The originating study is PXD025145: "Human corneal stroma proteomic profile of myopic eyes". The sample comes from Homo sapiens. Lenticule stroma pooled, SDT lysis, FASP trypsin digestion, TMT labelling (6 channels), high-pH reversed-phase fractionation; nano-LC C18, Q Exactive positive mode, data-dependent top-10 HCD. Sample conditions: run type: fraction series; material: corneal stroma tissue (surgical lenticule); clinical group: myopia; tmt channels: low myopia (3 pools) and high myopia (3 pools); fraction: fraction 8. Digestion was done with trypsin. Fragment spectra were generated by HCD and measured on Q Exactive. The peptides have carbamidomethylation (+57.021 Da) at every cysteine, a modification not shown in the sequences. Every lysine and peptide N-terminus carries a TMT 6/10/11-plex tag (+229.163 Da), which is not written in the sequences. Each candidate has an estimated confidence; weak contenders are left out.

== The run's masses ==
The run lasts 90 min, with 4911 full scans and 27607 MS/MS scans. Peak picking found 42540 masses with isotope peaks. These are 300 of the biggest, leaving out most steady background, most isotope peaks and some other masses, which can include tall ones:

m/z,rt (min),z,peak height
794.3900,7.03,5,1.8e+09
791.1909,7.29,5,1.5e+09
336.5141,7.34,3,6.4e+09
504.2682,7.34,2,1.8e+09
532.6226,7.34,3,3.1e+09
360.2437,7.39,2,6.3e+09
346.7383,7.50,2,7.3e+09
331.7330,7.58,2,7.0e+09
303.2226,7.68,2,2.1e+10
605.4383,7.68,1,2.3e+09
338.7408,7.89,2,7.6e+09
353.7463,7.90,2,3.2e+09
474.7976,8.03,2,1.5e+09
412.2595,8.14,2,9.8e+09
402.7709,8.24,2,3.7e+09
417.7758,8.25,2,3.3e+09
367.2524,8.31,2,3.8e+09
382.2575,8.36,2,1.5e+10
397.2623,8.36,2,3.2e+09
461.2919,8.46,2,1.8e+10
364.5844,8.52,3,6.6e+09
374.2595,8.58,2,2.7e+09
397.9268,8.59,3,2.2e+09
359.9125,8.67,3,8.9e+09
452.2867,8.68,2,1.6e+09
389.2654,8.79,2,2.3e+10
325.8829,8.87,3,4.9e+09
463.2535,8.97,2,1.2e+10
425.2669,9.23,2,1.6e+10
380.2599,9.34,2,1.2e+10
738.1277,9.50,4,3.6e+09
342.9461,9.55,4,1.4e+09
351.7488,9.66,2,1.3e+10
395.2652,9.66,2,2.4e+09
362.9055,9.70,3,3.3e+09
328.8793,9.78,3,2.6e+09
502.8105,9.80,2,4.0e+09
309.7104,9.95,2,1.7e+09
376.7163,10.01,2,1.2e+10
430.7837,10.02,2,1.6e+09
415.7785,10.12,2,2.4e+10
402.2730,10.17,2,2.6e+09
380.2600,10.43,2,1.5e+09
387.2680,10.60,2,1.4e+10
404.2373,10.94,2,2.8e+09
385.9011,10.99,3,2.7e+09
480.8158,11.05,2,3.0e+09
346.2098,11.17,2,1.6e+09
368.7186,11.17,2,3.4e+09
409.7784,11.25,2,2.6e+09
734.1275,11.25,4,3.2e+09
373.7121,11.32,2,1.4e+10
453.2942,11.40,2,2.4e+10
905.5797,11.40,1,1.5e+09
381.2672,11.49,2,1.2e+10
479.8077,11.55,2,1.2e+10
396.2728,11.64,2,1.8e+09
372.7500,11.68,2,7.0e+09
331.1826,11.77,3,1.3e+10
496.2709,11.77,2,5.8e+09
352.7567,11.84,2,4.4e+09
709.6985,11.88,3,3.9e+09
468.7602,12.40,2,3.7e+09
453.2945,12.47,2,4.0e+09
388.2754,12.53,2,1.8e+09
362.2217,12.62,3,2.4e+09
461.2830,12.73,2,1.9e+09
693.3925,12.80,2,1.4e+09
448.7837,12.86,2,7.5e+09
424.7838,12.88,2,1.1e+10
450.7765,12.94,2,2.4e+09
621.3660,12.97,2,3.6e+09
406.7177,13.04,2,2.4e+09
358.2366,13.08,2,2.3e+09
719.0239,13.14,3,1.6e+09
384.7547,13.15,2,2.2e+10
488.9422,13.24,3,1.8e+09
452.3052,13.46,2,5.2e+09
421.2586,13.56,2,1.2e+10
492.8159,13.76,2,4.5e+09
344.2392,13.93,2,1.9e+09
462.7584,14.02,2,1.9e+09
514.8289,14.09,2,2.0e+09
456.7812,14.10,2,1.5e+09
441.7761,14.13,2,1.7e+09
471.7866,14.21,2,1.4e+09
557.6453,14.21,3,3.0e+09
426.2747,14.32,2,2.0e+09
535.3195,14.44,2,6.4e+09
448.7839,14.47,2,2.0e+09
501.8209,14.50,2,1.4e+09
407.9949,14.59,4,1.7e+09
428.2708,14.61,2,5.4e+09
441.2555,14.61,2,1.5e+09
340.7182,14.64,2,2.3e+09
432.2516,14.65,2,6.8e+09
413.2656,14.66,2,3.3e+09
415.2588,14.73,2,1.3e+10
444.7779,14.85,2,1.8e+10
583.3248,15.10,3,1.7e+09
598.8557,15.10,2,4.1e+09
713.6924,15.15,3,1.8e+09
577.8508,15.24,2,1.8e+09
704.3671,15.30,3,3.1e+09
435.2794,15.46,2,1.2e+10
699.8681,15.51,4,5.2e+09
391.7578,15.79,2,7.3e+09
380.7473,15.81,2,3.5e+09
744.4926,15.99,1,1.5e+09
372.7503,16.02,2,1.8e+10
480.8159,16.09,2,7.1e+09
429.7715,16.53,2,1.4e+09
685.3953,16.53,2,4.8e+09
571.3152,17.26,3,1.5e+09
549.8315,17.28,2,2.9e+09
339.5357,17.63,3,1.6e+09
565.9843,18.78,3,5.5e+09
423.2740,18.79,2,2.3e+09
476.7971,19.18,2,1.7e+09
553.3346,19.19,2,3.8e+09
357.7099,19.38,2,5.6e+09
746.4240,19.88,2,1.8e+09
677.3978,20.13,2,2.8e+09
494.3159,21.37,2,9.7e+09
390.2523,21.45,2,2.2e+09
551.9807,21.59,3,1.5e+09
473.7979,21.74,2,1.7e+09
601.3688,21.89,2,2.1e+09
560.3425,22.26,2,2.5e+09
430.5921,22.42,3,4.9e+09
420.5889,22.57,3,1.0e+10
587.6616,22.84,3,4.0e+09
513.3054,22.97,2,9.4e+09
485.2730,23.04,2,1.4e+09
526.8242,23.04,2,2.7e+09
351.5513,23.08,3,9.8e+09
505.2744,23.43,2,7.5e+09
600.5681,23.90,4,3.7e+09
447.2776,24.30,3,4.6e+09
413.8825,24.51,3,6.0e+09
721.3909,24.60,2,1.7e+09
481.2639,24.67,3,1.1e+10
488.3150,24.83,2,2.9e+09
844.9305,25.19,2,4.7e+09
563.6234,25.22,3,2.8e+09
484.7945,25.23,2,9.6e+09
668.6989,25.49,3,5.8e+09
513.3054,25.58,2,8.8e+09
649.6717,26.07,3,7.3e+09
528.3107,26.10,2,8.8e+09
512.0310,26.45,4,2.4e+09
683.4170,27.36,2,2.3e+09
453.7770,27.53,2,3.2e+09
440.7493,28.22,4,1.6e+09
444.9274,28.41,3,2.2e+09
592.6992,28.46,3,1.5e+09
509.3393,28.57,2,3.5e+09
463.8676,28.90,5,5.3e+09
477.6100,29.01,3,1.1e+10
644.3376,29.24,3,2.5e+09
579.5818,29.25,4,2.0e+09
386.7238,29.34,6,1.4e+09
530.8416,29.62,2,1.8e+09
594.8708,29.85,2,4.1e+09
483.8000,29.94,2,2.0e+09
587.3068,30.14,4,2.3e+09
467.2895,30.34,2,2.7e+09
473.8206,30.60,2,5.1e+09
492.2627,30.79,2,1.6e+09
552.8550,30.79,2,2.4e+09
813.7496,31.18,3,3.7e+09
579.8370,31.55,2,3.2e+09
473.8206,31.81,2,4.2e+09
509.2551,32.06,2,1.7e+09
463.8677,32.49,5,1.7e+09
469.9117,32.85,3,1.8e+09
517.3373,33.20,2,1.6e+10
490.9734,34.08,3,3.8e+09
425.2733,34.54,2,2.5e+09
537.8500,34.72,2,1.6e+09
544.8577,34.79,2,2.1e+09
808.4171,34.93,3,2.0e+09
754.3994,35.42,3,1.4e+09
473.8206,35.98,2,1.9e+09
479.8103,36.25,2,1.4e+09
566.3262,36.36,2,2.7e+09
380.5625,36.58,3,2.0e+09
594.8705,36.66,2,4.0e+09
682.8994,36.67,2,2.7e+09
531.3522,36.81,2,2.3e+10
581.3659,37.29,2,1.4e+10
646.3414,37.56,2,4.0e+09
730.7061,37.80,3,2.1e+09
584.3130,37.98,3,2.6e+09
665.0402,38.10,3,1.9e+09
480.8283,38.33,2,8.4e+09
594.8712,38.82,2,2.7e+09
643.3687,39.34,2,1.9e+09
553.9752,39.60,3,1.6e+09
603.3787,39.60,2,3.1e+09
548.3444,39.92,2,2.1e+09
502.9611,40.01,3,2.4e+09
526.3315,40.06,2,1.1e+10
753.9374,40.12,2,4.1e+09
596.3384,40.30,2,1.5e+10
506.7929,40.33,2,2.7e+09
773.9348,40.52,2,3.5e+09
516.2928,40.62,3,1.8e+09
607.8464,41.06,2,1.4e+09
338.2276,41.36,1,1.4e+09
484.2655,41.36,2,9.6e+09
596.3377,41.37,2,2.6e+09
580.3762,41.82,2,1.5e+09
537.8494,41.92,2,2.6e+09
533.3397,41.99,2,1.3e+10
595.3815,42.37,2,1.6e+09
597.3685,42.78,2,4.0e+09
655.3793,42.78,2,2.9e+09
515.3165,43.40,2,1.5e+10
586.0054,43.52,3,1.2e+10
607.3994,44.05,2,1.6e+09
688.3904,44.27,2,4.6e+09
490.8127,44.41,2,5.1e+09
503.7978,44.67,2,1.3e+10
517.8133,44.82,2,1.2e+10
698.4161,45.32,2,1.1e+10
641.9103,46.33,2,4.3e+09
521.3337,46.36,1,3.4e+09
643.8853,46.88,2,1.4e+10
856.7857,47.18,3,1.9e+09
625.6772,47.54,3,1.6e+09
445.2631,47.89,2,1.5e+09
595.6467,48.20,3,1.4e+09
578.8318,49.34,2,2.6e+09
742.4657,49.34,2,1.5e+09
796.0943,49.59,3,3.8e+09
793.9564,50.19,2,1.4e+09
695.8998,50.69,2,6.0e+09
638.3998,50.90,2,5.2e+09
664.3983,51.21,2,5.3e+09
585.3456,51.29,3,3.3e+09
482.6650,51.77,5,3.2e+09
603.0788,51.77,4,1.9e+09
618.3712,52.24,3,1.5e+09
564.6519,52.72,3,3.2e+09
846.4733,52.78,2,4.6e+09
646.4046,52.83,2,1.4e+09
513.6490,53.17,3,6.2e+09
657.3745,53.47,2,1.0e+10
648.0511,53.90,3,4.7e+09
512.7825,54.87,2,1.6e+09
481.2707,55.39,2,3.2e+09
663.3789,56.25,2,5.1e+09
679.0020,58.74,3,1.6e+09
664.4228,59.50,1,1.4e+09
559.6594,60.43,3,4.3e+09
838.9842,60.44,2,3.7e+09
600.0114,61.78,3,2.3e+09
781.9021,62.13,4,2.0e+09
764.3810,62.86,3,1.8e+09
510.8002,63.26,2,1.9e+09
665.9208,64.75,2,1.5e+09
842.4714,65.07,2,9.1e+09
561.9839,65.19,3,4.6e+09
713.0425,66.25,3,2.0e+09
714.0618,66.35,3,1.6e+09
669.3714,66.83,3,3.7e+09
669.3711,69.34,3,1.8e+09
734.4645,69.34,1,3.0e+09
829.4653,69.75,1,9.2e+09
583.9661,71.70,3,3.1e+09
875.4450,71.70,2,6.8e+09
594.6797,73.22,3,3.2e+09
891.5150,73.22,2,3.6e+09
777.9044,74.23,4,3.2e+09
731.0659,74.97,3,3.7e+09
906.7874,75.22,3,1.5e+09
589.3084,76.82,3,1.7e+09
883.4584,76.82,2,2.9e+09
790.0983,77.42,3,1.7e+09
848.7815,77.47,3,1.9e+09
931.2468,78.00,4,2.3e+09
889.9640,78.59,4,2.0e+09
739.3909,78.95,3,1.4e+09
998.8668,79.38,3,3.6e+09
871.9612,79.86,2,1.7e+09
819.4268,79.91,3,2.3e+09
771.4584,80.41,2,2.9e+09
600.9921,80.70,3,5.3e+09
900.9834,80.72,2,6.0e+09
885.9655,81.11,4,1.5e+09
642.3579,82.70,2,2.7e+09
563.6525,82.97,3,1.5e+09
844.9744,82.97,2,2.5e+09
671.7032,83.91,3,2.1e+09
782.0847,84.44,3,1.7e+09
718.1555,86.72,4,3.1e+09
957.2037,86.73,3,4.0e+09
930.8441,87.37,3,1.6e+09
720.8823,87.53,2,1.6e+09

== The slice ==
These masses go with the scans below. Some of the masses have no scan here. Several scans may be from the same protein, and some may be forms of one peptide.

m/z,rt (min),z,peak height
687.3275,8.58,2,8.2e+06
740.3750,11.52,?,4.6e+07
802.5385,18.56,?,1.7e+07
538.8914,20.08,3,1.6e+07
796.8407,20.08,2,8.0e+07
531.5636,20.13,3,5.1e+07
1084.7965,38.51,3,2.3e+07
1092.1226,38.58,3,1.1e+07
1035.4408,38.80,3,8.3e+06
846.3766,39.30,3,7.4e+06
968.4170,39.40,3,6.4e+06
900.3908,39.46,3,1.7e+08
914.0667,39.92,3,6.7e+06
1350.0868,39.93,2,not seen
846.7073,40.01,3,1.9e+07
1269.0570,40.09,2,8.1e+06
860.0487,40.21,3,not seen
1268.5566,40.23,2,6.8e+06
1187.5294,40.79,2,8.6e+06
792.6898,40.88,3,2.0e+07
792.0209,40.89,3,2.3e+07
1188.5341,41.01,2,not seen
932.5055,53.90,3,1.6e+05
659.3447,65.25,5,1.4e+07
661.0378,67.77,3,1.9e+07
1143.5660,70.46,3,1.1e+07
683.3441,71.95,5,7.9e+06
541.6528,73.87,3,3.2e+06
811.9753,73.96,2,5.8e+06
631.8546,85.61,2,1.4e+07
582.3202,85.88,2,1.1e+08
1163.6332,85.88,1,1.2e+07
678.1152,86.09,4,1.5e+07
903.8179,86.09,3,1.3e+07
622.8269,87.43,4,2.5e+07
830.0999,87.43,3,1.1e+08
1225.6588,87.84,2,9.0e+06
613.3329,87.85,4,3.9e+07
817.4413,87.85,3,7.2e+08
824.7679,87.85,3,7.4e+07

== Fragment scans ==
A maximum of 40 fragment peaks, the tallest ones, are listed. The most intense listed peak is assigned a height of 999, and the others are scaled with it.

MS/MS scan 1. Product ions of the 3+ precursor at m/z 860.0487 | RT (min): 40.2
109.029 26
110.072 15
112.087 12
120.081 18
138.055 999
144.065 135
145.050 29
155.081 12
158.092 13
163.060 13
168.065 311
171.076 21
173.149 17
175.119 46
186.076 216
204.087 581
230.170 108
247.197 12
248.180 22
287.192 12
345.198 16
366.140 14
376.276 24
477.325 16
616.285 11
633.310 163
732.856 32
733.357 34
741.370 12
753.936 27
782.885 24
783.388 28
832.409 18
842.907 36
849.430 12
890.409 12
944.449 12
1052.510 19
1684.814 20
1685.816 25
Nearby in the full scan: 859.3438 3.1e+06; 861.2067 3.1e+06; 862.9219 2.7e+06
Ion assignments: {"175.119": "y1 +R", "633.310": "y5", "890.409": "y8 +AAD", "849.430": "b6", "158.092": "y1-17", "616.285": "y5-17", "832.409": "b6-17", "138.055": "oxonium HexNAc fragment", "144.065": "oxonium HexNAc fragment", "168.065": "oxonium HexNAc-2H2O", "186.076": "oxonium HexNAc-H2O", "204.087": "oxonium HexNAc", "366.140": "oxonium HexHexNAc", "741.370": "Y0^2+", "842.907": "Y1^2+", "944.449": "Y2^2+", "1684.814": "Y1", "112.087": "immonium R-17", "120.081": "immonium F", "230.170": "cleaved tag", "1685.816": "Y1 isotope"}
Best candidate: N(+1095.40)FTAADWGQSR with an M+1 precursor
Est. probability: 90%
Protein: Collagen alpha-1(VI) chain (COL6A1, P12109)

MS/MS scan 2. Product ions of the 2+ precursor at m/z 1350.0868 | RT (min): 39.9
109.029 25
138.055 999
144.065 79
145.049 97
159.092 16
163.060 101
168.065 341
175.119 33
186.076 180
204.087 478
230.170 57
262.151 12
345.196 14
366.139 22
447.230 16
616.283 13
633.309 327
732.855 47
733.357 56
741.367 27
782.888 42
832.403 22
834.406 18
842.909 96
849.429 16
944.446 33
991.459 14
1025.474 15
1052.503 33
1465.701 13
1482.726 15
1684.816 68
Ion assignments: {"175.119": "y1 +R", "262.151": "y2 +S", "447.230": "y4 +GQ", "633.309": "y5 +W", "991.459": "y9", "849.429": "b6", "616.283": "y5-17", "832.403": "b6-17", "138.055": "oxonium HexNAc fragment", "144.065": "oxonium HexNAc fragment", "168.065": "oxonium HexNAc-2H2O", "186.076": "oxonium HexNAc-H2O", "204.087": "oxonium HexNAc", "366.139": "oxonium HexHexNAc", "741.367": "Y0^2+", "842.909": "Y1^2+", "944.446": "Y2^2+", "1025.474": "Y3^2+", "1684.816": "Y1", "159.092": "immonium W", "230.170": "cleaved tag"}
Best candidate: N(+1216.42)FTAADWGQSR with an M+1 precursor
Est. probability: 90%
Protein: Collagen alpha-1(VI) chain (COL6A1, P12109)

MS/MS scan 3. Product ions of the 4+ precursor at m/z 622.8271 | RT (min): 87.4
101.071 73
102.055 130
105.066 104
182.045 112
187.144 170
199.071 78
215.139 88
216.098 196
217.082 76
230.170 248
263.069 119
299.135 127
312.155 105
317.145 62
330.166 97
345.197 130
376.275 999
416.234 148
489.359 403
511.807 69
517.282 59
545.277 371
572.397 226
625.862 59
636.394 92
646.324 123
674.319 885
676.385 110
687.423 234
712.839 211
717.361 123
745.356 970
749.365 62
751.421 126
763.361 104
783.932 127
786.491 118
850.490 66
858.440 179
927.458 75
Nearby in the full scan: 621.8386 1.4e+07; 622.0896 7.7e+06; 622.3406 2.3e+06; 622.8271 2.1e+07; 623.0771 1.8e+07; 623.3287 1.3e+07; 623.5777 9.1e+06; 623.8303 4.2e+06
Ion assignments: {"376.275": "y1 +K", "489.359": "y2 +I", "636.394": "y3 +M(+15.99)", "751.421": "y4 +D", "850.490": "y5 +V", "345.197": "b1 +D", "416.234": "b2 +A", "545.277": "b3 +E", "674.319": "b4 +E", "745.356": "b5 +A", "858.440": "b6 +I", "572.397": "y3-64", "687.423": "y4-64", "786.491": "y5-64", "927.458": "b7-18", "517.282": "a3", "646.324": "a4", "717.361": "a5", "187.144": "int TI-28", "215.139": "int TI", "216.098": "int SQ", "263.069": "int DM(+15.99)", "299.135": "int SQT-18", "317.145": "int SQT", "101.071": "immonium Q", "102.055": "immonium E", "230.170": "cleaved tag"}
Best candidate: DAEEAISQTIDTIVDM(+15.99)IK plus a sodium ion in place of a proton (+21.982 Da), site not determined
Est. probability: 90%
Protein: Collagen alpha-1(VI) chain (COL6A1, P12109)

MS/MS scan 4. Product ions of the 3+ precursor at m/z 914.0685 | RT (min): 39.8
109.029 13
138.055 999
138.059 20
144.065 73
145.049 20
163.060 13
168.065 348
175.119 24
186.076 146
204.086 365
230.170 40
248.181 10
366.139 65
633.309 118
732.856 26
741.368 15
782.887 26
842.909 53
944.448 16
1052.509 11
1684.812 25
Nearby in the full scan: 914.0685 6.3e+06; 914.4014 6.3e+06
Ion assignments: {"175.119": "y1 +R", "633.309": "y5", "138.055": "oxonium HexNAc fragment", "144.065": "oxonium HexNAc fragment", "168.065": "oxonium HexNAc-2H2O", "186.076": "oxonium HexNAc-H2O", "204.086": "oxonium HexNAc", "366.139": "oxonium HexHexNAc", "741.368": "Y0^2+", "842.909": "Y1^2+", "944.448": "Y2^2+", "1684.812": "Y1", "230.170": "cleaved tag"}
Best candidate: N(+1257.45)FTAADWGQSR with an M+1 precursor
Est. probability: 90%
Protein: Collagen alpha-1(VI) chain (COL6A1, P12109)

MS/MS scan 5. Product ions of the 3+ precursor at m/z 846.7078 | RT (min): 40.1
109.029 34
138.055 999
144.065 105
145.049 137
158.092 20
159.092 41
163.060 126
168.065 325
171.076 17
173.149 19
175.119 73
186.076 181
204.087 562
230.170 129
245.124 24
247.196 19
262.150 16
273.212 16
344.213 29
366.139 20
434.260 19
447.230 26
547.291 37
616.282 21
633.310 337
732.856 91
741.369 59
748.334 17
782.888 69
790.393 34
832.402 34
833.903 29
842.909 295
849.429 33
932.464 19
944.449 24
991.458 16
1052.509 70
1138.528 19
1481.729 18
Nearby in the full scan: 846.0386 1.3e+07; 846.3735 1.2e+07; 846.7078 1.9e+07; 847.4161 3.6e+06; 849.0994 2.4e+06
Ion assignments: {"175.119": "y1 +R", "262.150": "y2 +S", "447.230": "y4 +GQ", "633.310": "y5 +W", "748.334": "y6 +D", "991.458": "y9 +TAA", "1138.528": "y10 +F", "344.213": "b1 +N", "849.429": "b6", "158.092": "y1-17", "245.124": "y2-17", "616.282": "y5-17", "832.402": "b6-17", "138.055": "oxonium HexNAc fragment", "144.065": "oxonium HexNAc fragment", "168.065": "oxonium HexNAc-2H2O", "186.076": "oxonium HexNAc-H2O", "204.087": "oxonium HexNAc", "366.139": "oxonium HexHexNAc", "741.369": "Y0^2+", "842.909": "Y1^2+", "944.449": "Y2^2+", "1481.729": "Y0", "159.092": "immonium W", "230.170": "cleaved tag"}
Best candidate: N(+1054.37)FTAADWGQSR with an M+2 precursor
Est. probability: 90%
Protein: Collagen alpha-1(VI) chain (COL6A1, P12109)

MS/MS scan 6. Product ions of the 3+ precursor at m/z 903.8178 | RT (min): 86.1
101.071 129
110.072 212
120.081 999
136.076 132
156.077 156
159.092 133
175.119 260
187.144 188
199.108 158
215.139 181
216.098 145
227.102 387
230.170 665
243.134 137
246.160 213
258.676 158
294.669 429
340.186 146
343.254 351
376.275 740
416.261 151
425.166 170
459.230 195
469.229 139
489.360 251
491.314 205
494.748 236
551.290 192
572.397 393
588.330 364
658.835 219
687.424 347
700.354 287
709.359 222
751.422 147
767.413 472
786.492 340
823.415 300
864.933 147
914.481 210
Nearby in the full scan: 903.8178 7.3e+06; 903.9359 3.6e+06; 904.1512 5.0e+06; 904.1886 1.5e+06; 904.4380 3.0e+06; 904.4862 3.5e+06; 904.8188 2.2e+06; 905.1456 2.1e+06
Relative to scan 3, this peptide measures about 221.15 Da heavier. Shared peaks include that scan's y1, y2 and y4.
Ion assignments: {"376.275": "y1 +K", "489.360": "y2 +I", "751.422": "y4 +DM(+15.99)", "588.330": "b3 +SRD", "294.669": "b3^2+", "459.230": "b6^2+ +AEE", "494.748": "b7^2+ +A", "551.290": "b8^2+ +I", "658.835": "b10^2+ +SQ", "709.359": "b11^2+ +T", "823.415": "b13^2+ +ID", "572.397": "y3-64", "687.424": "y4-64", "786.492": "y5-64", "700.354": "b11-18^2+", "864.933": "b14-18^2+", "101.071": "immonium Q", "230.170": "cleaved tag"}
Best candidate: SRDAEEAISQTIDTIVDM(+15.99)IK
Est. probability: 99%
Protein: Collagen alpha-1(VI) chain (COL6A1, P12109)

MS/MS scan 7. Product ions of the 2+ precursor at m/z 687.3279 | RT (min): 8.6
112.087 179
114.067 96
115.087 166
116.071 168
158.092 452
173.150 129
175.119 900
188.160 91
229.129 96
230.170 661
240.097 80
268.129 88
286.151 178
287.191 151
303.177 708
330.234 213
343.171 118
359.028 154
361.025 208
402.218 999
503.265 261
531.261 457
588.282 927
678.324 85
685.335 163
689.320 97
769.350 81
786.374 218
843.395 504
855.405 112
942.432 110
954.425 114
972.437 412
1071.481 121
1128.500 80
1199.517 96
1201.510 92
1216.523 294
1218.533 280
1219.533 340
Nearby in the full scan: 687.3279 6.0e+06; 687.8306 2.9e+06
Ion assignments: {"175.119": "y1 +R", "303.177": "y3 +GA", "689.320": "y7", "786.374": "y8 +P", "843.395": "y9 +G", "972.437": "y10 +E", "287.191": "b1 +G", "402.218": "b2 +D", "531.261": "b3 +E", "588.282": "b4 +G", "685.335": "b5 +P", "855.405": "b7 +P(+15.99)G", "942.432": "b8 +S", "1071.481": "b9 +E", "1128.500": "b10 +G", "158.092": "y1-17", "229.129": "y2-17", "286.151": "y3-17", "769.350": "y8-17", "954.425": "y10-18", "503.265": "a3", "678.324": "parent-18^2+", "268.129": "int GPP(+15.99)", "112.087": "immonium R-17", "230.170": "cleaved tag"}
Best candidate: GDEGPP(+15.99)GSEGAR
Est. probability: 75%
Protein: Collagen alpha-1(VI) chain (COL6A1, P12109), if the peptide is right

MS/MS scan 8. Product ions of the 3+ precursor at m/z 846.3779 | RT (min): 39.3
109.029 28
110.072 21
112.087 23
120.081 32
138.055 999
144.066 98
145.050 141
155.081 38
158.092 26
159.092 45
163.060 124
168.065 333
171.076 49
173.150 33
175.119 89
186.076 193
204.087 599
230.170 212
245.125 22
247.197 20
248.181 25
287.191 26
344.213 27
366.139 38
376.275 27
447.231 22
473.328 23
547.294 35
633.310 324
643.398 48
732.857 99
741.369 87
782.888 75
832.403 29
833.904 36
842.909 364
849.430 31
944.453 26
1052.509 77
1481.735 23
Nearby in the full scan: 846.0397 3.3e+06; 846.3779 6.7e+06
Ion assignments: {"175.119": "y1 +R", "447.231": "y4 +GQS", "633.310": "y5 +W", "344.213": "b1 +N", "849.430": "b6", "158.092": "y1-17", "245.125": "y2-17", "832.403": "b6-17", "138.055": "oxonium HexNAc fragment", "144.066": "oxonium HexNAc fragment", "168.065": "oxonium HexNAc-2H2O", "186.076": "oxonium HexNAc-H2O", "204.087": "oxonium HexNAc", "366.139": "oxonium HexHexNAc", "741.369": "Y0^2+", "842.909": "Y1^2+", "944.453": "Y2^2+", "1481.735": "Y0", "112.087": "immonium R-17", "120.081": "immonium F", "159.092": "immonium W", "230.170": "cleaved tag"}
Best candidate: N(+1054.37)FTAADWGQSR with an M+1 precursor
Est. probability: 90%
Protein: Collagen alpha-1(VI) chain (COL6A1, P12109)

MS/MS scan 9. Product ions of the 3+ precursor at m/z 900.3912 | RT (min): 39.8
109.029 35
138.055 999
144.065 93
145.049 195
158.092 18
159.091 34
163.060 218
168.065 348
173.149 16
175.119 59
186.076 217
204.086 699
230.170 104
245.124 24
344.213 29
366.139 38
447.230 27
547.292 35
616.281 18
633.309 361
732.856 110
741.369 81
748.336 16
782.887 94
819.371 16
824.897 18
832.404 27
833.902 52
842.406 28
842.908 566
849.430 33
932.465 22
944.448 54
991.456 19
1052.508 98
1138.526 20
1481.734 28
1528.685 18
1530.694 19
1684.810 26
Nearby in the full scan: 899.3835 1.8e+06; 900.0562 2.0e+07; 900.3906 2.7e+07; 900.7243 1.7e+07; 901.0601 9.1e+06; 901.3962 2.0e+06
Ion assignments: {"175.119": "y1 +R", "447.230": "y4 +GQS", "633.309": "y5 +W", "748.336": "y6 +D", "819.371": "y7 +A", "991.456": "y9 +TA", "1138.526": "y10 +F", "344.213": "b1 +N", "849.430": "b6", "158.092": "y1-17", "245.124": "y2-17", "616.281": "y5-17", "832.404": "b6-17", "138.055": "oxonium HexNAc fragment", "144.065": "oxonium HexNAc fragment", "168.065": "oxonium HexNAc-2H2O", "186.076": "oxonium HexNAc-H2O", "204.086": "oxonium HexNAc", "366.139": "oxonium HexHexNAc", "741.369": "Y0^2+", "842.908": "Y1^2+", "944.448": "Y2^2+", "1481.734": "Y0", "1684.810": "Y1", "159.091": "immonium W", "230.170": "cleaved tag"}
Best candidate: N(+1216.42)FTAADWGQSR with an M+1 precursor
Est. probability: 90%
Protein: Collagen alpha-1(VI) chain (COL6A1, P12109)

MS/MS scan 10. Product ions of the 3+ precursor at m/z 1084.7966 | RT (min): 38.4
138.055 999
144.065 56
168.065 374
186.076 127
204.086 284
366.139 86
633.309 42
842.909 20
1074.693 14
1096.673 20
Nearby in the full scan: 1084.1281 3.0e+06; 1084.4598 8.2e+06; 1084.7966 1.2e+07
Ion assignments: none made
Best candidate: no peptide assigned

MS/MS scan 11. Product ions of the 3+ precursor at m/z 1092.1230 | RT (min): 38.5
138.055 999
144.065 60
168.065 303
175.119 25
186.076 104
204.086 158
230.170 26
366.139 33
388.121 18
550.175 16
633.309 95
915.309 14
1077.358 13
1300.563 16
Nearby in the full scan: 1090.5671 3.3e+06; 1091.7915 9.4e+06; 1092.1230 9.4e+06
Ion assignments: none made
Best candidate: unidentified

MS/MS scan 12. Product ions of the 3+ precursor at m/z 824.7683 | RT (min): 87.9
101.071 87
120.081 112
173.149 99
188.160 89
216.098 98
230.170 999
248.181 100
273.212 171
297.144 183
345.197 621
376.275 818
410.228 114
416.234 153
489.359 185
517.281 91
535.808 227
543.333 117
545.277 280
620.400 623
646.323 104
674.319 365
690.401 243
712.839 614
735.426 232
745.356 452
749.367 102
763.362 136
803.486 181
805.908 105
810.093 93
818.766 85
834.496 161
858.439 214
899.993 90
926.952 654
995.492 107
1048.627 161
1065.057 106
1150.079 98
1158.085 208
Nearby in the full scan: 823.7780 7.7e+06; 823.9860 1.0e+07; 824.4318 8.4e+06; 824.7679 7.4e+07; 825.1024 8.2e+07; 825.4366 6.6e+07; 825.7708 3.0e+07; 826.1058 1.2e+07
Against scan 3, this peptide measures about 16.00 Da lighter. Shared peaks include that scan's b1, b2, b3, b4, b5, b6, y1 and y2. Shifted by that mass: scan 3's y3 to 620.400, y4 to 735.426, y5 to 834.496.
Ion assignments: {"376.275": "y1 +K", "489.359": "y2 +I", "620.400": "y3 +M", "735.426": "y4 +D", "834.496": "y5 +V", "1048.627": "y7 +TI", "899.993": "y14^2+", "345.197": "b1 +D", "416.234": "b2 +A", "545.277": "b3 +E", "674.319": "b4 +E", "745.356": "b5 +A", "858.439": "b6 +I", "517.281": "a3", "646.323": "a4", "818.766": "parent-18^3+", "216.098": "int SQ", "101.071": "immonium Q", "230.170": "cleaved tag"}
Best candidate: DAEEAISQTIDTIVDMIK with a sodium ion in place of a proton (+21.982 Da); the site is not settled
Est. probability: 90%
Protein: Collagen alpha-1(VI) chain (COL6A1, P12109)

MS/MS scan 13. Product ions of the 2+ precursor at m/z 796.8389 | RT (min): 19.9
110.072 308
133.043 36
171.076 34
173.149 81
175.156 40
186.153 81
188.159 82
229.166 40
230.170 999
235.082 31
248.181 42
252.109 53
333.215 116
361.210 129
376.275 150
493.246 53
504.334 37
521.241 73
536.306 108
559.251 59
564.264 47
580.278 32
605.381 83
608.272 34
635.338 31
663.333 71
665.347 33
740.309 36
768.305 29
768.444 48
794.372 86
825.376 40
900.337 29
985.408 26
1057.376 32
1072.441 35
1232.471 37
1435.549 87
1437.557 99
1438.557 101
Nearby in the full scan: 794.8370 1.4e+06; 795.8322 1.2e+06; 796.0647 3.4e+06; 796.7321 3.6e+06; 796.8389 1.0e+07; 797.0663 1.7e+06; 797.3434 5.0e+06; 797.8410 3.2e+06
Ion assignments: {"376.275": "y1 +K", "536.306": "y2 +C", "665.347": "y3 +E", "825.376": "y4 +C", "985.408": "y5 +C", "1072.441": "y6 +S", "1232.471": "y7 +C", "361.210": "b1 +M", "521.241": "b2 +C", "608.272": "b3 +S", "768.305": "b4 +C", "1057.376": "b6 +CE", "333.215": "a1", "493.246": "a2", "580.278": "a3", "740.309": "a4", "133.043": "immonium C(cam)", "230.170": "cleaved tag"}
Best candidate: MCSCCECK
Est. probability: 99%
Protein: Collagen alpha-1(VI) chain (COL6A1, P12109)

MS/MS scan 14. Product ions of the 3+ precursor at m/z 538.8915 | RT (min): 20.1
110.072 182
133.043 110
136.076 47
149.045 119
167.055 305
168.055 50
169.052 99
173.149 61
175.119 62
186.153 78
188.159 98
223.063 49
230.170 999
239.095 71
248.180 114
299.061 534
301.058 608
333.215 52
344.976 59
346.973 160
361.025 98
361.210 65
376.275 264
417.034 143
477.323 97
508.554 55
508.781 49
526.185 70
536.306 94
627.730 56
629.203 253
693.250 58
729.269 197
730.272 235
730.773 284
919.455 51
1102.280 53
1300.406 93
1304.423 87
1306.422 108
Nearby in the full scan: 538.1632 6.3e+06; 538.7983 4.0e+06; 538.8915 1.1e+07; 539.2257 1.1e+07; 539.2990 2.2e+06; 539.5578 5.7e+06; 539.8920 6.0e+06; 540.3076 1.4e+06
Ion assignments: {"376.275": "y1 +K", "536.306": "y2 +C", "627.730": "y7^2+", "361.210": "b1 +M", "333.215": "a1", "133.043": "immonium C(cam)", "230.170": "cleaved tag"}
Best candidate: MCSCCECK with a sodium ion in place of a proton (+21.982 Da); the site is not settled
Est. probability: 40%
Protein: Collagen alpha-1(VI) chain (COL6A1, P12109), if the peptide is right

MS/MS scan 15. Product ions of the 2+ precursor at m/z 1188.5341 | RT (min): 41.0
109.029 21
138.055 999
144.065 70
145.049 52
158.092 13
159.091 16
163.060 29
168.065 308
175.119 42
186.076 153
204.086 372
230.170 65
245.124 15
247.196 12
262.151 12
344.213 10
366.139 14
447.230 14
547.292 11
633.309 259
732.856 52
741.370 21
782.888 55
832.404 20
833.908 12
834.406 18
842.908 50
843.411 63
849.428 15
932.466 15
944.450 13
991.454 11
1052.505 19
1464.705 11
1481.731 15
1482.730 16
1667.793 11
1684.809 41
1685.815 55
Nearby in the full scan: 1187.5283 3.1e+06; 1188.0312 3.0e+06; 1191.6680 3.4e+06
Ion assignments: {"175.119": "y1 +R", "262.151": "y2 +S", "447.230": "y4 +GQ", "633.309": "y5 +W", "991.454": "y9", "344.213": "b1 +N", "849.428": "b6", "158.092": "y1-17", "245.124": "y2-17", "832.404": "b6-17", "138.055": "oxonium HexNAc fragment", "144.065": "oxonium HexNAc fragment", "168.065": "oxonium HexNAc-2H2O", "186.076": "oxonium HexNAc-H2O", "204.086": "oxonium HexNAc", "366.139": "oxonium HexHexNAc", "741.370": "Y0^2+", "842.908": "Y1^2+", "944.450": "Y2^2+", "1481.731": "Y0", "1684.809": "Y1", "159.091": "immonium W", "230.170": "cleaved tag", "843.411": "Y1^2+ isotope", "1482.730": "Y0 isotope", "1685.815": "Y1 isotope"}
Best candidate: N(+892.32)FTAADWGQSR with an M+2 precursor
Est. probability: 90%
Protein: Collagen alpha-1(VI) chain (COL6A1, P12109)

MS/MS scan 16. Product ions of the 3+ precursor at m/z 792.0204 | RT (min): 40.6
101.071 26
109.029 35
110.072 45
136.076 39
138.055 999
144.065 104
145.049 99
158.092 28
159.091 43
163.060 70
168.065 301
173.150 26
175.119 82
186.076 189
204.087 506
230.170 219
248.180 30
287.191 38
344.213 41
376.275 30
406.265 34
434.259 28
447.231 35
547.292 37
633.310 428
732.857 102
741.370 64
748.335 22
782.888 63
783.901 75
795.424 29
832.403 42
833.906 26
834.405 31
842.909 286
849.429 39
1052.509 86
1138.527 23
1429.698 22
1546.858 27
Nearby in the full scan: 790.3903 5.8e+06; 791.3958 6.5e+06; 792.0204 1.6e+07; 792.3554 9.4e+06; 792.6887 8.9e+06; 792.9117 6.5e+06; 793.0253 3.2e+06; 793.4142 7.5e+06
Ion assignments: {"175.119": "y1 +R", "447.231": "y4 +GQS", "633.310": "y5 +W", "748.335": "y6 +D", "1138.527": "y10", "344.213": "b1 +N", "849.429": "b6", "158.092": "y1-17", "832.403": "b6-17", "138.055": "oxonium HexNAc fragment", "144.065": "oxonium HexNAc fragment", "168.065": "oxonium HexNAc-2H2O", "186.076": "oxonium HexNAc-H2O", "204.087": "oxonium HexNAc", "741.370": "Y0^2+", "842.909": "Y1^2+", "101.071": "immonium Q", "159.091": "immonium W", "230.170": "cleaved tag"}
Best candidate: N(+892.32)FTAADWGQSR
Est. probability: 90%
Protein: Collagen alpha-1(VI) chain (COL6A1, P12109)

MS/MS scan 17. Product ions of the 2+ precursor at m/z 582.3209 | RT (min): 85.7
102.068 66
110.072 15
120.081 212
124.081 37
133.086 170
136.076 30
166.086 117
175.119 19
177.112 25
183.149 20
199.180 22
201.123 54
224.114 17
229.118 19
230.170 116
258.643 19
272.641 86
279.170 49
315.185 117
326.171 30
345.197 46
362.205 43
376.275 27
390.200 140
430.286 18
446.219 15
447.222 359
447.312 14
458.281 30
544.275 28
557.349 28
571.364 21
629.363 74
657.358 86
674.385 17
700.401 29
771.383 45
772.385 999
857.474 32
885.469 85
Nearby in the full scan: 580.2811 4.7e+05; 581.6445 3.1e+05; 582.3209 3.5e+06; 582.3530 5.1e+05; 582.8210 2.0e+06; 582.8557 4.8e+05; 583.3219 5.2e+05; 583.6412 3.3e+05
Ion assignments: {"166.086": "y1 +F", "279.170": "y2 +L", "390.200": "b1 +C", "447.222": "b2 +G", "544.275": "b3 +P", "657.358": "b4 +I", "772.385": "b5 +D", "885.469": "b6 +L", "362.205": "a1", "629.363": "a4", "857.474": "a6", "201.123": "int ID-28", "229.118": "int ID", "326.171": "int PID", "120.081": "immonium F", "230.170": "cleaved tag"}
Best candidate: CGPIDLLF
Est. probability: 99%
Protein: Collagen alpha-1(VI) chain (COL6A1, P12109)

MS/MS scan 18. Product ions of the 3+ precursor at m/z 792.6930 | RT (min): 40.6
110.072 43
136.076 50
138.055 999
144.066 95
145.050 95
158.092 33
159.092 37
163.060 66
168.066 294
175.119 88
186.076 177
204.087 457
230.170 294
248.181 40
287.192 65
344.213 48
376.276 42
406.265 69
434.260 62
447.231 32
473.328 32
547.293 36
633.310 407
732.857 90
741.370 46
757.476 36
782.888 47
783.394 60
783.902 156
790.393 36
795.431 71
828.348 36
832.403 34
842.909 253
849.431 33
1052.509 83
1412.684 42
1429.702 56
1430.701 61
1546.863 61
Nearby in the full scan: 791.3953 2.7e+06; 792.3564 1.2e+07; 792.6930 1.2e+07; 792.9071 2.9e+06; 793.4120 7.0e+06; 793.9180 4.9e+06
Ion assignments: {"175.119": "y1 +R", "447.231": "y4 +GQS", "633.310": "y5 +W", "344.213": "b1 +N", "849.431": "b6", "158.092": "y1-17", "832.403": "b6-17", "138.055": "oxonium HexNAc fragment", "144.066": "oxonium HexNAc fragment", "168.066": "oxonium HexNAc-2H2O", "186.076": "oxonium HexNAc-H2O", "204.087": "oxonium HexNAc", "741.370": "Y0^2+", "842.909": "Y1^2+", "159.092": "immonium W", "230.170": "cleaved tag"}
Best candidate: N(+892.32)FTAADWGQSR with an M+2 precursor
Est. probability: 90%
Protein: Collagen alpha-1(VI) chain (COL6A1, P12109)

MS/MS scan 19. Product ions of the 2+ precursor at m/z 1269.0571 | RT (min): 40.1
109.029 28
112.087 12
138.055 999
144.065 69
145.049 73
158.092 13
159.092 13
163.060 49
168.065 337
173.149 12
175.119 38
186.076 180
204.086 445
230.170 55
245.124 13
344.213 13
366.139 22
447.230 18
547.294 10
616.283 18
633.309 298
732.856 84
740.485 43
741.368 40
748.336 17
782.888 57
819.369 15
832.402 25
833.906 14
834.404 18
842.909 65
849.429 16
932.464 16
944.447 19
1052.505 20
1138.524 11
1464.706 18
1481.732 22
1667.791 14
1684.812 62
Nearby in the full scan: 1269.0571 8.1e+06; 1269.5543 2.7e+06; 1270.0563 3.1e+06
Ion assignments: {"175.119": "y1 +R", "447.230": "y4 +GQS", "633.309": "y5 +W", "748.336": "y6 +D", "819.369": "y7 +A", "1138.524": "y10 +FTA", "344.213": "b1 +N", "849.429": "b6", "158.092": "y1-17", "245.124": "y2-17", "616.283": "y5-17", "832.402": "b6-17", "138.055": "oxonium HexNAc fragment", "144.065": "oxonium HexNAc fragment", "168.065": "oxonium HexNAc-2H2O", "186.076": "oxonium HexNAc-H2O", "204.086": "oxonium HexNAc", "366.139": "oxonium HexHexNAc", "741.368": "Y0^2+", "842.909": "Y1^2+", "944.447": "Y2^2+", "1481.732": "Y0", "1684.812": "Y1", "112.087": "immonium R-17", "159.092": "immonium W", "230.170": "cleaved tag"}
Best candidate: N(+1054.37)FTAADWGQSR with an M+1 precursor
Est. probability: 90%
Protein: Collagen alpha-1(VI) chain (COL6A1, P12109)

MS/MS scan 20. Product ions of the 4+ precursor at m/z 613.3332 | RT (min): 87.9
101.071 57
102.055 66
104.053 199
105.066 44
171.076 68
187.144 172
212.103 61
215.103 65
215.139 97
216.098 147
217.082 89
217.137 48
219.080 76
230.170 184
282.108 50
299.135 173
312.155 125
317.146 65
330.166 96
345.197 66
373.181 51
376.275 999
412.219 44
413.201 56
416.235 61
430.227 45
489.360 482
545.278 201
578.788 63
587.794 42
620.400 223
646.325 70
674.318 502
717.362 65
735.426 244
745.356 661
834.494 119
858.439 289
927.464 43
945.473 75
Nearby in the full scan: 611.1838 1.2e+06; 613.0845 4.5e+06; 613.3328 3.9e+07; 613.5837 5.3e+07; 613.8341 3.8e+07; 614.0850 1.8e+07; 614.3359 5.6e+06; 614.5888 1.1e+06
Compared with scan 12, this peptide measures about 21.98 Da lighter. Recurring here: scan 12's b4, b5, b6, y1, y2, y3, y4 and y5.
Ion assignments: {"376.275": "y1 +K", "489.360": "y2 +I", "620.400": "y3 +M", "735.426": "y4 +D", "834.494": "y5 +V", "345.197": "b1 +D", "416.235": "b2 +A", "545.278": "b3 +E", "674.318": "b4 +E", "745.356": "b5 +A", "858.439": "b6 +I", "945.473": "b7 +S", "927.464": "b7-18", "646.325": "a4", "717.362": "a5", "187.144": "int TI-28", "215.103": "int VD", "215.139": "int TI", "216.098": "int SQ", "217.082": "int DT", "299.135": "int SQT-18", "312.155": "int TID-18", "317.146": "int SQT", "330.166": "int TID", "430.227": "int ISQT", "101.071": "immonium Q", "102.055": "immonium E", "104.053": "immonium M", "230.170": "cleaved tag"}
Best candidate: DAEEAISQTIDTIVDMIK
Est. probability: 99%
Protein: Collagen alpha-1(VI) chain (COL6A1, P12109)

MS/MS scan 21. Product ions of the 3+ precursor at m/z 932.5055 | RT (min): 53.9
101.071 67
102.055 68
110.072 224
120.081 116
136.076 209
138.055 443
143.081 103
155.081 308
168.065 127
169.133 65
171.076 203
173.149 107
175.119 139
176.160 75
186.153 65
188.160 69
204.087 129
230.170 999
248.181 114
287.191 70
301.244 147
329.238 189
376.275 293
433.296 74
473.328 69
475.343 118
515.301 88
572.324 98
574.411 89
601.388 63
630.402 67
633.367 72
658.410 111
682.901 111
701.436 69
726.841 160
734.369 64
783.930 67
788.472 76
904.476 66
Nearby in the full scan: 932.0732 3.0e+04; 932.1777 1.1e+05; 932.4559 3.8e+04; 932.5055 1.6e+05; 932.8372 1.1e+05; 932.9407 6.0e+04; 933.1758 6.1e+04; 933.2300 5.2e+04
Ion assignments: {"376.275": "y1 +K", "287.191": "b1 +G", "515.301": "b3 +ID", "572.324": "b4 +G", "102.055": "immonium E", "136.076": "immonium Y", "230.170": "cleaved tag"}
Best candidate: GIDGVDGVKGEMGYPGLPGCK with an M+2 precursor
Est. probability: 50%
Protein: Collagen alpha-1(VI) chain (COL6A1, P12109), if the peptide is right

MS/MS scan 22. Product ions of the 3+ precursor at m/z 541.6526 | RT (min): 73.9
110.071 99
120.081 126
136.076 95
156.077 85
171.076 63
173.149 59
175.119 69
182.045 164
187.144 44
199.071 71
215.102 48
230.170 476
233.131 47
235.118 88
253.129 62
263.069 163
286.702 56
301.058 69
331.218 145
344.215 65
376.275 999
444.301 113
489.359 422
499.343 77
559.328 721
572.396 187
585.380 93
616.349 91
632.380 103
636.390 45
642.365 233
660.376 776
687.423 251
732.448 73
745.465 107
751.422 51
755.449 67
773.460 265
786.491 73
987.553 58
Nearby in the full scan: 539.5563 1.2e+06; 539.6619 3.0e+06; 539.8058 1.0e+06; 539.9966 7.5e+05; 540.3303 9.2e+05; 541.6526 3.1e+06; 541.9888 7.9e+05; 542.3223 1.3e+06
Compared with scan 6, this peptide measures about 1086.50 Da lighter. Shared peaks include that scan's y1, y2 and y4.
Ion assignments: {"376.275": "y1 +K", "489.359": "y2 +I", "636.390": "y3 +M(+15.99)", "751.422": "y4 +D", "331.218": "b1 +T", "444.301": "b2 +I", "559.328": "b3 +D", "660.376": "b4 +T", "773.460": "b5 +I", "987.553": "b7 +VD", "572.396": "y3-64", "687.423": "y4-64", "786.491": "y5-64", "642.365": "b4-18", "755.449": "b5-18", "632.380": "a4", "745.465": "a5", "215.102": "int VD", "263.069": "int DM(+15.99)", "230.170": "cleaved tag"}
Best candidate: TIDTIVDM(+15.99)IK
Est. probability: 99%
Protein: Collagen alpha-1(VI) chain (COL6A1, P12109)

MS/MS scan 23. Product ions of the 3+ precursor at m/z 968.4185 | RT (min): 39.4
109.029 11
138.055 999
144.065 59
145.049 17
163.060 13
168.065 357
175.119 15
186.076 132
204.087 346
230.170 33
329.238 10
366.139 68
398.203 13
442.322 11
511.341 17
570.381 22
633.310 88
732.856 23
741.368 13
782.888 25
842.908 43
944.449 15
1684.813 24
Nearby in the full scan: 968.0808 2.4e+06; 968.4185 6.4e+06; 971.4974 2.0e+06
Ion assignments: {"175.119": "y1 +R", "633.310": "y5", "138.055": "oxonium HexNAc fragment", "144.065": "oxonium HexNAc fragment", "168.065": "oxonium HexNAc-2H2O", "186.076": "oxonium HexNAc-H2O", "204.087": "oxonium HexNAc", "366.139": "oxonium HexHexNAc", "741.368": "Y0^2+", "842.908": "Y1^2+", "944.449": "Y2^2+", "1684.813": "Y1", "230.170": "cleaved tag"}
Best candidate: N(+1419.50)FTAADWGQSR with an M+2 precursor
Est. probability: 90%
Protein: Collagen alpha-1(VI) chain (COL6A1, P12109)

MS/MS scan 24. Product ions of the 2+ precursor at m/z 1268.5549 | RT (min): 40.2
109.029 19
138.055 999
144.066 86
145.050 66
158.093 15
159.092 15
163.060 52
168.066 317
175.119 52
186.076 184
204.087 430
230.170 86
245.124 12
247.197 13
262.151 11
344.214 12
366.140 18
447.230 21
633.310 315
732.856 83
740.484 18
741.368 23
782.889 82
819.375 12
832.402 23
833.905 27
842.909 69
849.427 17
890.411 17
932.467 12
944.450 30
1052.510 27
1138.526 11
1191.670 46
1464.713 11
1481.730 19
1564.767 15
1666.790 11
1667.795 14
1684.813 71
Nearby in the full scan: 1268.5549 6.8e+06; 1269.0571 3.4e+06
Ion assignments: {"175.119": "y1 +R", "262.151": "y2 +S", "447.230": "y4 +GQ", "633.310": "y5 +W", "819.375": "y7 +AD", "890.411": "y8 +A", "1138.526": "y10 +FT", "344.214": "b1 +N", "849.427": "b6", "158.093": "y1-17", "245.124": "y2-17", "832.402": "b6-17", "138.055": "oxonium HexNAc fragment", "144.066": "oxonium HexNAc fragment", "168.066": "oxonium HexNAc-2H2O", "186.076": "oxonium HexNAc-H2O", "204.087": "oxonium HexNAc", "366.140": "oxonium HexHexNAc", "741.368": "Y0^2+", "842.909": "Y1^2+", "944.450": "Y2^2+", "1481.730": "Y0", "1684.813": "Y1", "159.092": "immonium W", "230.170": "cleaved tag"}
Best candidate: N(+1054.37)FTAADWGQSR
Est. probability: 90%
Protein: Collagen alpha-1(VI) chain (COL6A1, P12109)

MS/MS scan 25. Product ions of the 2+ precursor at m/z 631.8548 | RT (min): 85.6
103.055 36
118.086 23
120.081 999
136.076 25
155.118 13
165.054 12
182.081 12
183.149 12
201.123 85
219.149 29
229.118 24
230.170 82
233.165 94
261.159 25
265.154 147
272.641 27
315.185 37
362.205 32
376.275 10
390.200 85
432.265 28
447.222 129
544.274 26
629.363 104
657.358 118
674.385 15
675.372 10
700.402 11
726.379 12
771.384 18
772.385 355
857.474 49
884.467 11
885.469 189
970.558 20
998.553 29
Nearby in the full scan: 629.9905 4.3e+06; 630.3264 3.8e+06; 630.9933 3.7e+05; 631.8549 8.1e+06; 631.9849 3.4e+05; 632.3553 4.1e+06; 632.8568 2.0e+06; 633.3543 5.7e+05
Relative to scan 17, this peptide measures about 99.07 Da heavier. The peaks in common include that scan's b1, b2, b3, b4, b5 and b6. Shifted by that mass: scan 17's y1 to 265.154 (y2 here).
Ion assignments: {"118.086": "y1 +V", "265.154": "y2 +F", "390.200": "b1 +C", "447.222": "b2 +G", "544.274": "b3 +P", "657.358": "b4 +I", "772.385": "b5 +D", "885.469": "b6 +L", "998.553": "b7 +L", "362.205": "a1", "629.363": "a4", "857.474": "a6", "970.558": "a7", "201.123": "int ID-28", "229.118": "int ID", "233.165": "int LF-28", "261.159": "int LF", "120.081": "immonium F", "230.170": "cleaved tag"}
Best candidate: CGPIDLLFV
Est. probability: 99%
Protein: Collagen alpha-1(VI) chain (COL6A1, P12109)

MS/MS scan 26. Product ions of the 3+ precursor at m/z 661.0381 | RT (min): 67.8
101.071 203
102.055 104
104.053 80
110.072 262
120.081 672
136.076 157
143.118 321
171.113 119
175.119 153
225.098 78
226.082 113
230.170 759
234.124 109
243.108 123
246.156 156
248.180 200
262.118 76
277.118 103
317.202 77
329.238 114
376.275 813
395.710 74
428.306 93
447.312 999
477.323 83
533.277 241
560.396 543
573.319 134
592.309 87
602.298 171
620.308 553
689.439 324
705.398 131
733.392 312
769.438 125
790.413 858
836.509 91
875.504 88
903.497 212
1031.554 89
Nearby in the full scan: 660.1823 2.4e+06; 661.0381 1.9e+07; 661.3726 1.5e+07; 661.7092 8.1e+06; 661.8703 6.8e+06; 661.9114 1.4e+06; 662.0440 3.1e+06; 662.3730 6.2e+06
Ion assignments: {"376.275": "y1 +K", "447.312": "y2 +A", "560.396": "y3 +I", "689.439": "y4 +E", "836.509": "y5 +F", "317.202": "b1 +S", "533.277": "b3 +SE", "620.308": "b4 +S", "733.392": "b5 +I", "790.413": "b6 +G", "903.497": "b7 +L", "1031.554": "b8 +Q", "602.298": "b4-18", "592.309": "a4", "705.398": "a5", "875.504": "a7", "143.118": "int IG-28", "171.113": "int IG", "234.124": "int NF-28", "243.108": "int QN", "262.118": "int NF", "277.118": "int FE", "101.071": "immonium Q", "102.055": "immonium E", "120.081": "immonium F", "230.170": "cleaved tag"}
Best candidate: SSESIGLQNFEIAK
Est. probability: 99%
Protein: Collagen alpha-1(VI) chain (COL6A1, P12109)

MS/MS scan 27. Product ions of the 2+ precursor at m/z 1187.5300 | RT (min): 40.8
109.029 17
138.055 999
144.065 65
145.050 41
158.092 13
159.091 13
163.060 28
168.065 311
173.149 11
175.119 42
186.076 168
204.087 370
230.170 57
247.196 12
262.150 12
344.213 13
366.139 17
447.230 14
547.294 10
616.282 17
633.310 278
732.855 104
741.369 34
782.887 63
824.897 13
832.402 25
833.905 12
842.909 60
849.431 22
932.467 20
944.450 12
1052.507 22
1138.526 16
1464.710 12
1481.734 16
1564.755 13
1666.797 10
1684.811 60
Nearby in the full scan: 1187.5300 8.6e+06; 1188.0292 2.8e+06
Ion assignments: {"175.119": "y1 +R", "262.150": "y2 +S", "447.230": "y4 +GQ", "633.310": "y5 +W", "1138.526": "y10", "344.213": "b1 +N", "849.431": "b6", "158.092": "y1-17", "616.282": "y5-17", "832.402": "b6-17", "138.055": "oxonium HexNAc fragment", "144.065": "oxonium HexNAc fragment", "168.065": "oxonium HexNAc-2H2O", "186.076": "oxonium HexNAc-H2O", "204.087": "oxonium HexNAc", "366.139": "oxonium HexHexNAc", "741.369": "Y0^2+", "842.909": "Y1^2+", "944.450": "Y2^2+", "1481.734": "Y0", "1684.811": "Y1", "159.091": "immonium W", "230.170": "cleaved tag"}
Best candidate: N(+892.32)FTAADWGQSR
Est. probability: 90%
Protein: Collagen alpha-1(VI) chain (COL6A1, P12109)

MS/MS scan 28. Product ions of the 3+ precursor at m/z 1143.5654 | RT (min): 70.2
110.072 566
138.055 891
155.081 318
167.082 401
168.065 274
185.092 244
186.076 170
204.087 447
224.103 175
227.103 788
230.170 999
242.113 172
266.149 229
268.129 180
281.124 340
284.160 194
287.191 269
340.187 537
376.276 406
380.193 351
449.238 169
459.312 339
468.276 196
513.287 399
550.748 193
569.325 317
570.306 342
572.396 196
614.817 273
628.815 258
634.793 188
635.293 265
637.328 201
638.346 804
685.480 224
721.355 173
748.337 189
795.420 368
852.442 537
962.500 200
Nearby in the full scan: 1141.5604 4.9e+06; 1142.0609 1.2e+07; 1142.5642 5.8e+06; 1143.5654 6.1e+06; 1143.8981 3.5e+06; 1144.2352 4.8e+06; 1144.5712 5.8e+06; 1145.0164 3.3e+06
Ion assignments: {"376.276": "y1 +K", "287.191": "b1 +G", "513.287": "b3 +PE", "570.306": "b4 +G", "795.420": "b6 +PQ", "852.442": "b7 +G", "628.815": "b11^2+", "721.355": "b13^2+ +QG", "459.312": "y2-64", "572.396": "y3-64", "685.480": "y4-64", "268.129": "int GPP(+15.99)", "380.193": "int PQGP", "110.072": "immonium H", "230.170": "cleaved tag"}
Best candidate: GPEGPQGPP(+15.99)GHQGPP(+15.99)GPDECEILDIIM(+15.99)K
Est. probability: 25%
Protein: Collagen alpha-1(VI) chain (COL6A1, P12109), if the peptide is right

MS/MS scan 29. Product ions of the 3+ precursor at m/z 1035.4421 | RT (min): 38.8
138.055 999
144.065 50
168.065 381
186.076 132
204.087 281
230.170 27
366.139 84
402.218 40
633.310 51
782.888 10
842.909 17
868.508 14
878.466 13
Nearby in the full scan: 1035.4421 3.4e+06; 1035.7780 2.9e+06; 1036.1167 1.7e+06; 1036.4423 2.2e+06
Ion assignments: none made
Best candidate: no peptide assigned

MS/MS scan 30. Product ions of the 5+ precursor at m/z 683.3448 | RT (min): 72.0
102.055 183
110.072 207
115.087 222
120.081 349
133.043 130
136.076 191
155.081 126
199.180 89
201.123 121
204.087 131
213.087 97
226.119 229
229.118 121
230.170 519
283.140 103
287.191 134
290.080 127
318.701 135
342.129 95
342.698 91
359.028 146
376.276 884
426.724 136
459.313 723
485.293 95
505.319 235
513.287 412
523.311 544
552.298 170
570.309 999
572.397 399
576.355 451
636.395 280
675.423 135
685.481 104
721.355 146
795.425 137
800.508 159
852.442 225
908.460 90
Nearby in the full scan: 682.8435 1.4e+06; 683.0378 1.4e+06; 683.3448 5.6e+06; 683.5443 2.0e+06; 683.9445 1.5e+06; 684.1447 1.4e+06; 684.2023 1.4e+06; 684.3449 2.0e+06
Ion assignments: {"376.276": "y1 +K", "523.311": "y2 +M(+15.99)", "636.395": "y3 +I", "318.701": "y3^2+", "287.191": "b1 +G", "513.287": "b3 +PE", "570.309": "b4 +G", "795.425": "b6 +PQ", "852.442": "b7 +G", "721.355": "b13^2+", "459.313": "y2-64", "572.397": "y3-64", "685.481": "y4-64", "800.508": "y5-64", "552.298": "b4-18", "485.293": "a3", "155.081": "int GP", "201.123": "int LD-28", "213.087": "int PD", "226.119": "int PQ", "229.118": "int LD", "283.140": "int GPQ", "290.080": "int EC", "342.129": "int PDE", "102.055": "immonium E", "110.072": "immonium H", "133.043": "immonium C(cam)", "230.170": "cleaved tag"}
Best candidate: GPEGPQGPP(+15.99)GHQGPPGPDECEILDIIM(+15.99)K
Est. probability: 35%
Protein: Collagen alpha-1(VI) chain (COL6A1, P12109), if the peptide is right

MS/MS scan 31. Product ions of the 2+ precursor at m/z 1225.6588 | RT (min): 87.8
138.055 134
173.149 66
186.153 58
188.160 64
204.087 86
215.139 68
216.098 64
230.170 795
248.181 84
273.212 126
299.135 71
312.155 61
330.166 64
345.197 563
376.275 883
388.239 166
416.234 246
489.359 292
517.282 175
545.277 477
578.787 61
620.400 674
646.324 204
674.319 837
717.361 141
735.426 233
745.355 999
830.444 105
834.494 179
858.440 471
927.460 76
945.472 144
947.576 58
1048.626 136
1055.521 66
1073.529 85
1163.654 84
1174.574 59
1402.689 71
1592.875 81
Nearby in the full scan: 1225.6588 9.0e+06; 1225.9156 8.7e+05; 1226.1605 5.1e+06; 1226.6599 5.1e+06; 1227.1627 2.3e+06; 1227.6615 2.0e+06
Same neutral mass as scan 20, in a different charge state and at about the same time. Shared peaks include that scan's b5, b6, b7, y1, y2, y3, y4 and y5.
Ion assignments: {"376.275": "y1 +K", "489.359": "y2 +I", "620.400": "y3 +M", "735.426": "y4 +D", "834.494": "y5 +V", "947.576": "y6 +I", "1048.626": "y7 +T", "1163.654": "y8 +D", "1592.875": "y12", "345.197": "b1 +D", "416.234": "b2 +A", "545.277": "b3 +E", "674.319": "b4 +E", "745.355": "b5 +A", "858.440": "b6 +I", "945.472": "b7 +S", "1073.529": "b8 +Q", "1174.574": "b9 +T", "1402.689": "b11 +ID", "927.460": "b7-18", "1055.521": "b8-18", "388.239": "a2", "517.282": "a3", "646.324": "a4", "717.361": "a5", "830.444": "a6", "215.139": "int TI", "216.098": "int SQ", "312.155": "int TID-18", "330.166": "int TID", "230.170": "cleaved tag"}
Best candidate: DAEEAISQTIDTIVDMIK
Est. probability: 99%
Protein: Collagen alpha-1(VI) chain (COL6A1, P12109)

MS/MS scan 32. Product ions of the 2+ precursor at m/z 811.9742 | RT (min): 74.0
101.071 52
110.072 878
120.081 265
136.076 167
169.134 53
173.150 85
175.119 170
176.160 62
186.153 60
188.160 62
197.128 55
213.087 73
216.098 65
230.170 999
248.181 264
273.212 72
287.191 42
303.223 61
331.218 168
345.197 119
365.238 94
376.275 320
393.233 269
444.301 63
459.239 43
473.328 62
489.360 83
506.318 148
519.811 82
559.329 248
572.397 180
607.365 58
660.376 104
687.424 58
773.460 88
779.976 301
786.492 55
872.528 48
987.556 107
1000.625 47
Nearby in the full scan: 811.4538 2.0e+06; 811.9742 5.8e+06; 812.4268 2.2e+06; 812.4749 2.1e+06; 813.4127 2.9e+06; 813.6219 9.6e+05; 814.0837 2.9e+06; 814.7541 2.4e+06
Same neutral mass as scan 22, in a different charge state and at about the same time. The peaks in common include that scan's b1, b2, b3, b4, b5, b7, y1 and y2.
Ion assignments: {"376.275": "y1 +K", "489.360": "y2 +I", "331.218": "b1 +T", "444.301": "b2 +I", "559.329": "b3 +D", "660.376": "b4 +T", "773.460": "b5 +I", "872.528": "b6 +V", "987.556": "b7 +D", "572.397": "y3-64", "687.424": "y4-64", "786.492": "y5-64", "1000.625": "y7-64", "303.223": "a1", "779.976": "parent-64^2+", "230.170": "cleaved tag"}
Best candidate: TIDTIVDM(+15.99)IK
Est. probability: 99%
Protein: Collagen alpha-1(VI) chain (COL6A1, P12109)

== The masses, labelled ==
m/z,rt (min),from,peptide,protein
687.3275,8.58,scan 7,GDEGPP(+15.99)GSEGAR (uncertain),"COL6A1, if the peptide is right"
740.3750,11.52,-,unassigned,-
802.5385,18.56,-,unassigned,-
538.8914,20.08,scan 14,MCSCCECK + a sodium ion in place of a proton (+21.982 Da) (site open) (only a guess),"COL6A1, if the peptide is right"
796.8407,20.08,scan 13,MCSCCECK,COL6A1
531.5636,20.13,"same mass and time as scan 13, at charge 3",MCSCCECK,COL6A1
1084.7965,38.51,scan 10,unassigned,-
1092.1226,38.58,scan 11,unassigned,-
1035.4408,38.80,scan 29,unassigned,-
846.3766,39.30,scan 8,N(+1054.37)FTAADWGQSR with an M+1 precursor,COL6A1
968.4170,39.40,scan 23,N(+1419.50)FTAADWGQSR with an M+2 precursor,COL6A1
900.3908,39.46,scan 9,N(+1216.42)FTAADWGQSR with an M+1 precursor,COL6A1
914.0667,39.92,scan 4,N(+1257.45)FTAADWGQSR with an M+1 precursor,COL6A1
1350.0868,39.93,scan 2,N(+1216.42)FTAADWGQSR with an M+1 precursor,COL6A1
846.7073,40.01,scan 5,N(+1054.37)FTAADWGQSR with an M+2 precursor,COL6A1
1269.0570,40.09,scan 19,N(+1054.37)FTAADWGQSR with an M+1 precursor,COL6A1
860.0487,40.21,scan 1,N(+1095.40)FTAADWGQSR with an M+1 precursor,COL6A1
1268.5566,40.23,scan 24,N(+1054.37)FTAADWGQSR,COL6A1
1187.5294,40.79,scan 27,N(+892.32)FTAADWGQSR,COL6A1
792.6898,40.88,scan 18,N(+892.32)FTAADWGQSR with an M+2 precursor,COL6A1
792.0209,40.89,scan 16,N(+892.32)FTAADWGQSR,COL6A1
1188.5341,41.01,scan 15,N(+892.32)FTAADWGQSR with an M+2 precursor,COL6A1
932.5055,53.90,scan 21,GIDGVDGVKGEMGYPGLPGCK with an M+2 precursor (only a guess),"COL6A1, if the peptide is right"
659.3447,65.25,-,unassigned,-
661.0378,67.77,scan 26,SSESIGLQNFEIAK,COL6A1
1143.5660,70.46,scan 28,GPEGPQGPP(+15.99)GHQGPP(+15.99)GPDECEILDIIM(+15.99)K (only a guess),"COL6A1, if the peptide is right"
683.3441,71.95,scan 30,GPEGPQGPP(+15.99)GHQGPPGPDECEILDIIM(+15.99)K (only a guess),"COL6A1, if the peptide is right"
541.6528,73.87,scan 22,TIDTIVDM(+15.99)IK,COL6A1
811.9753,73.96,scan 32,TIDTIVDM(+15.99)IK,COL6A1
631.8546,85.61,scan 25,CGPIDLLFV,COL6A1
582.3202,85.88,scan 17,CGPIDLLF,COL6A1
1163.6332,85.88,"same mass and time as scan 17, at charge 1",CGPIDLLF,COL6A1
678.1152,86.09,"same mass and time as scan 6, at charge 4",SRDAEEAISQTIDTIVDM(+15.99)IK,COL6A1
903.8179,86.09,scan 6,SRDAEEAISQTIDTIVDM(+15.99)IK,COL6A1
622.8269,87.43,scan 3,DAEEAISQTIDTIVDM(+15.99)IK + a sodium ion in place of a proton (+21.982 Da) (site open),COL6A1
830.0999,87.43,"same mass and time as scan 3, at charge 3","DAEEAISQTIDTIVDM(+15.99)IK, carrying a sodium ion in place of a proton (+21.982 Da) at an undetermined site",COL6A1
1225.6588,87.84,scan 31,DAEEAISQTIDTIVDMIK,COL6A1
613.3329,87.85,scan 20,DAEEAISQTIDTIVDMIK,COL6A1
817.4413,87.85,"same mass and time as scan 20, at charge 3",DAEEAISQTIDTIVDMIK,COL6A1
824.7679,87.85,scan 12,"DAEEAISQTIDTIVDMIK and a sodium ion in place of a proton (+21.982 Da), position not fixed by the fragments",COL6A1

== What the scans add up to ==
- Scans 1, 2, 3, 4, 5, 6, 8, 9, 12, 13, 15, 16, 17, 18, 19, 20, 22, 23, 24, 25, 26, 27, 31 and 32: 8 peptides of Collagen alpha-1(VI) chain (COL6A1, P12109). These scans cover residues 212-240, 603-619 and 622-635 of its 1028 residues. Scans 7, 14, 21, 28 and 30 may belong here too.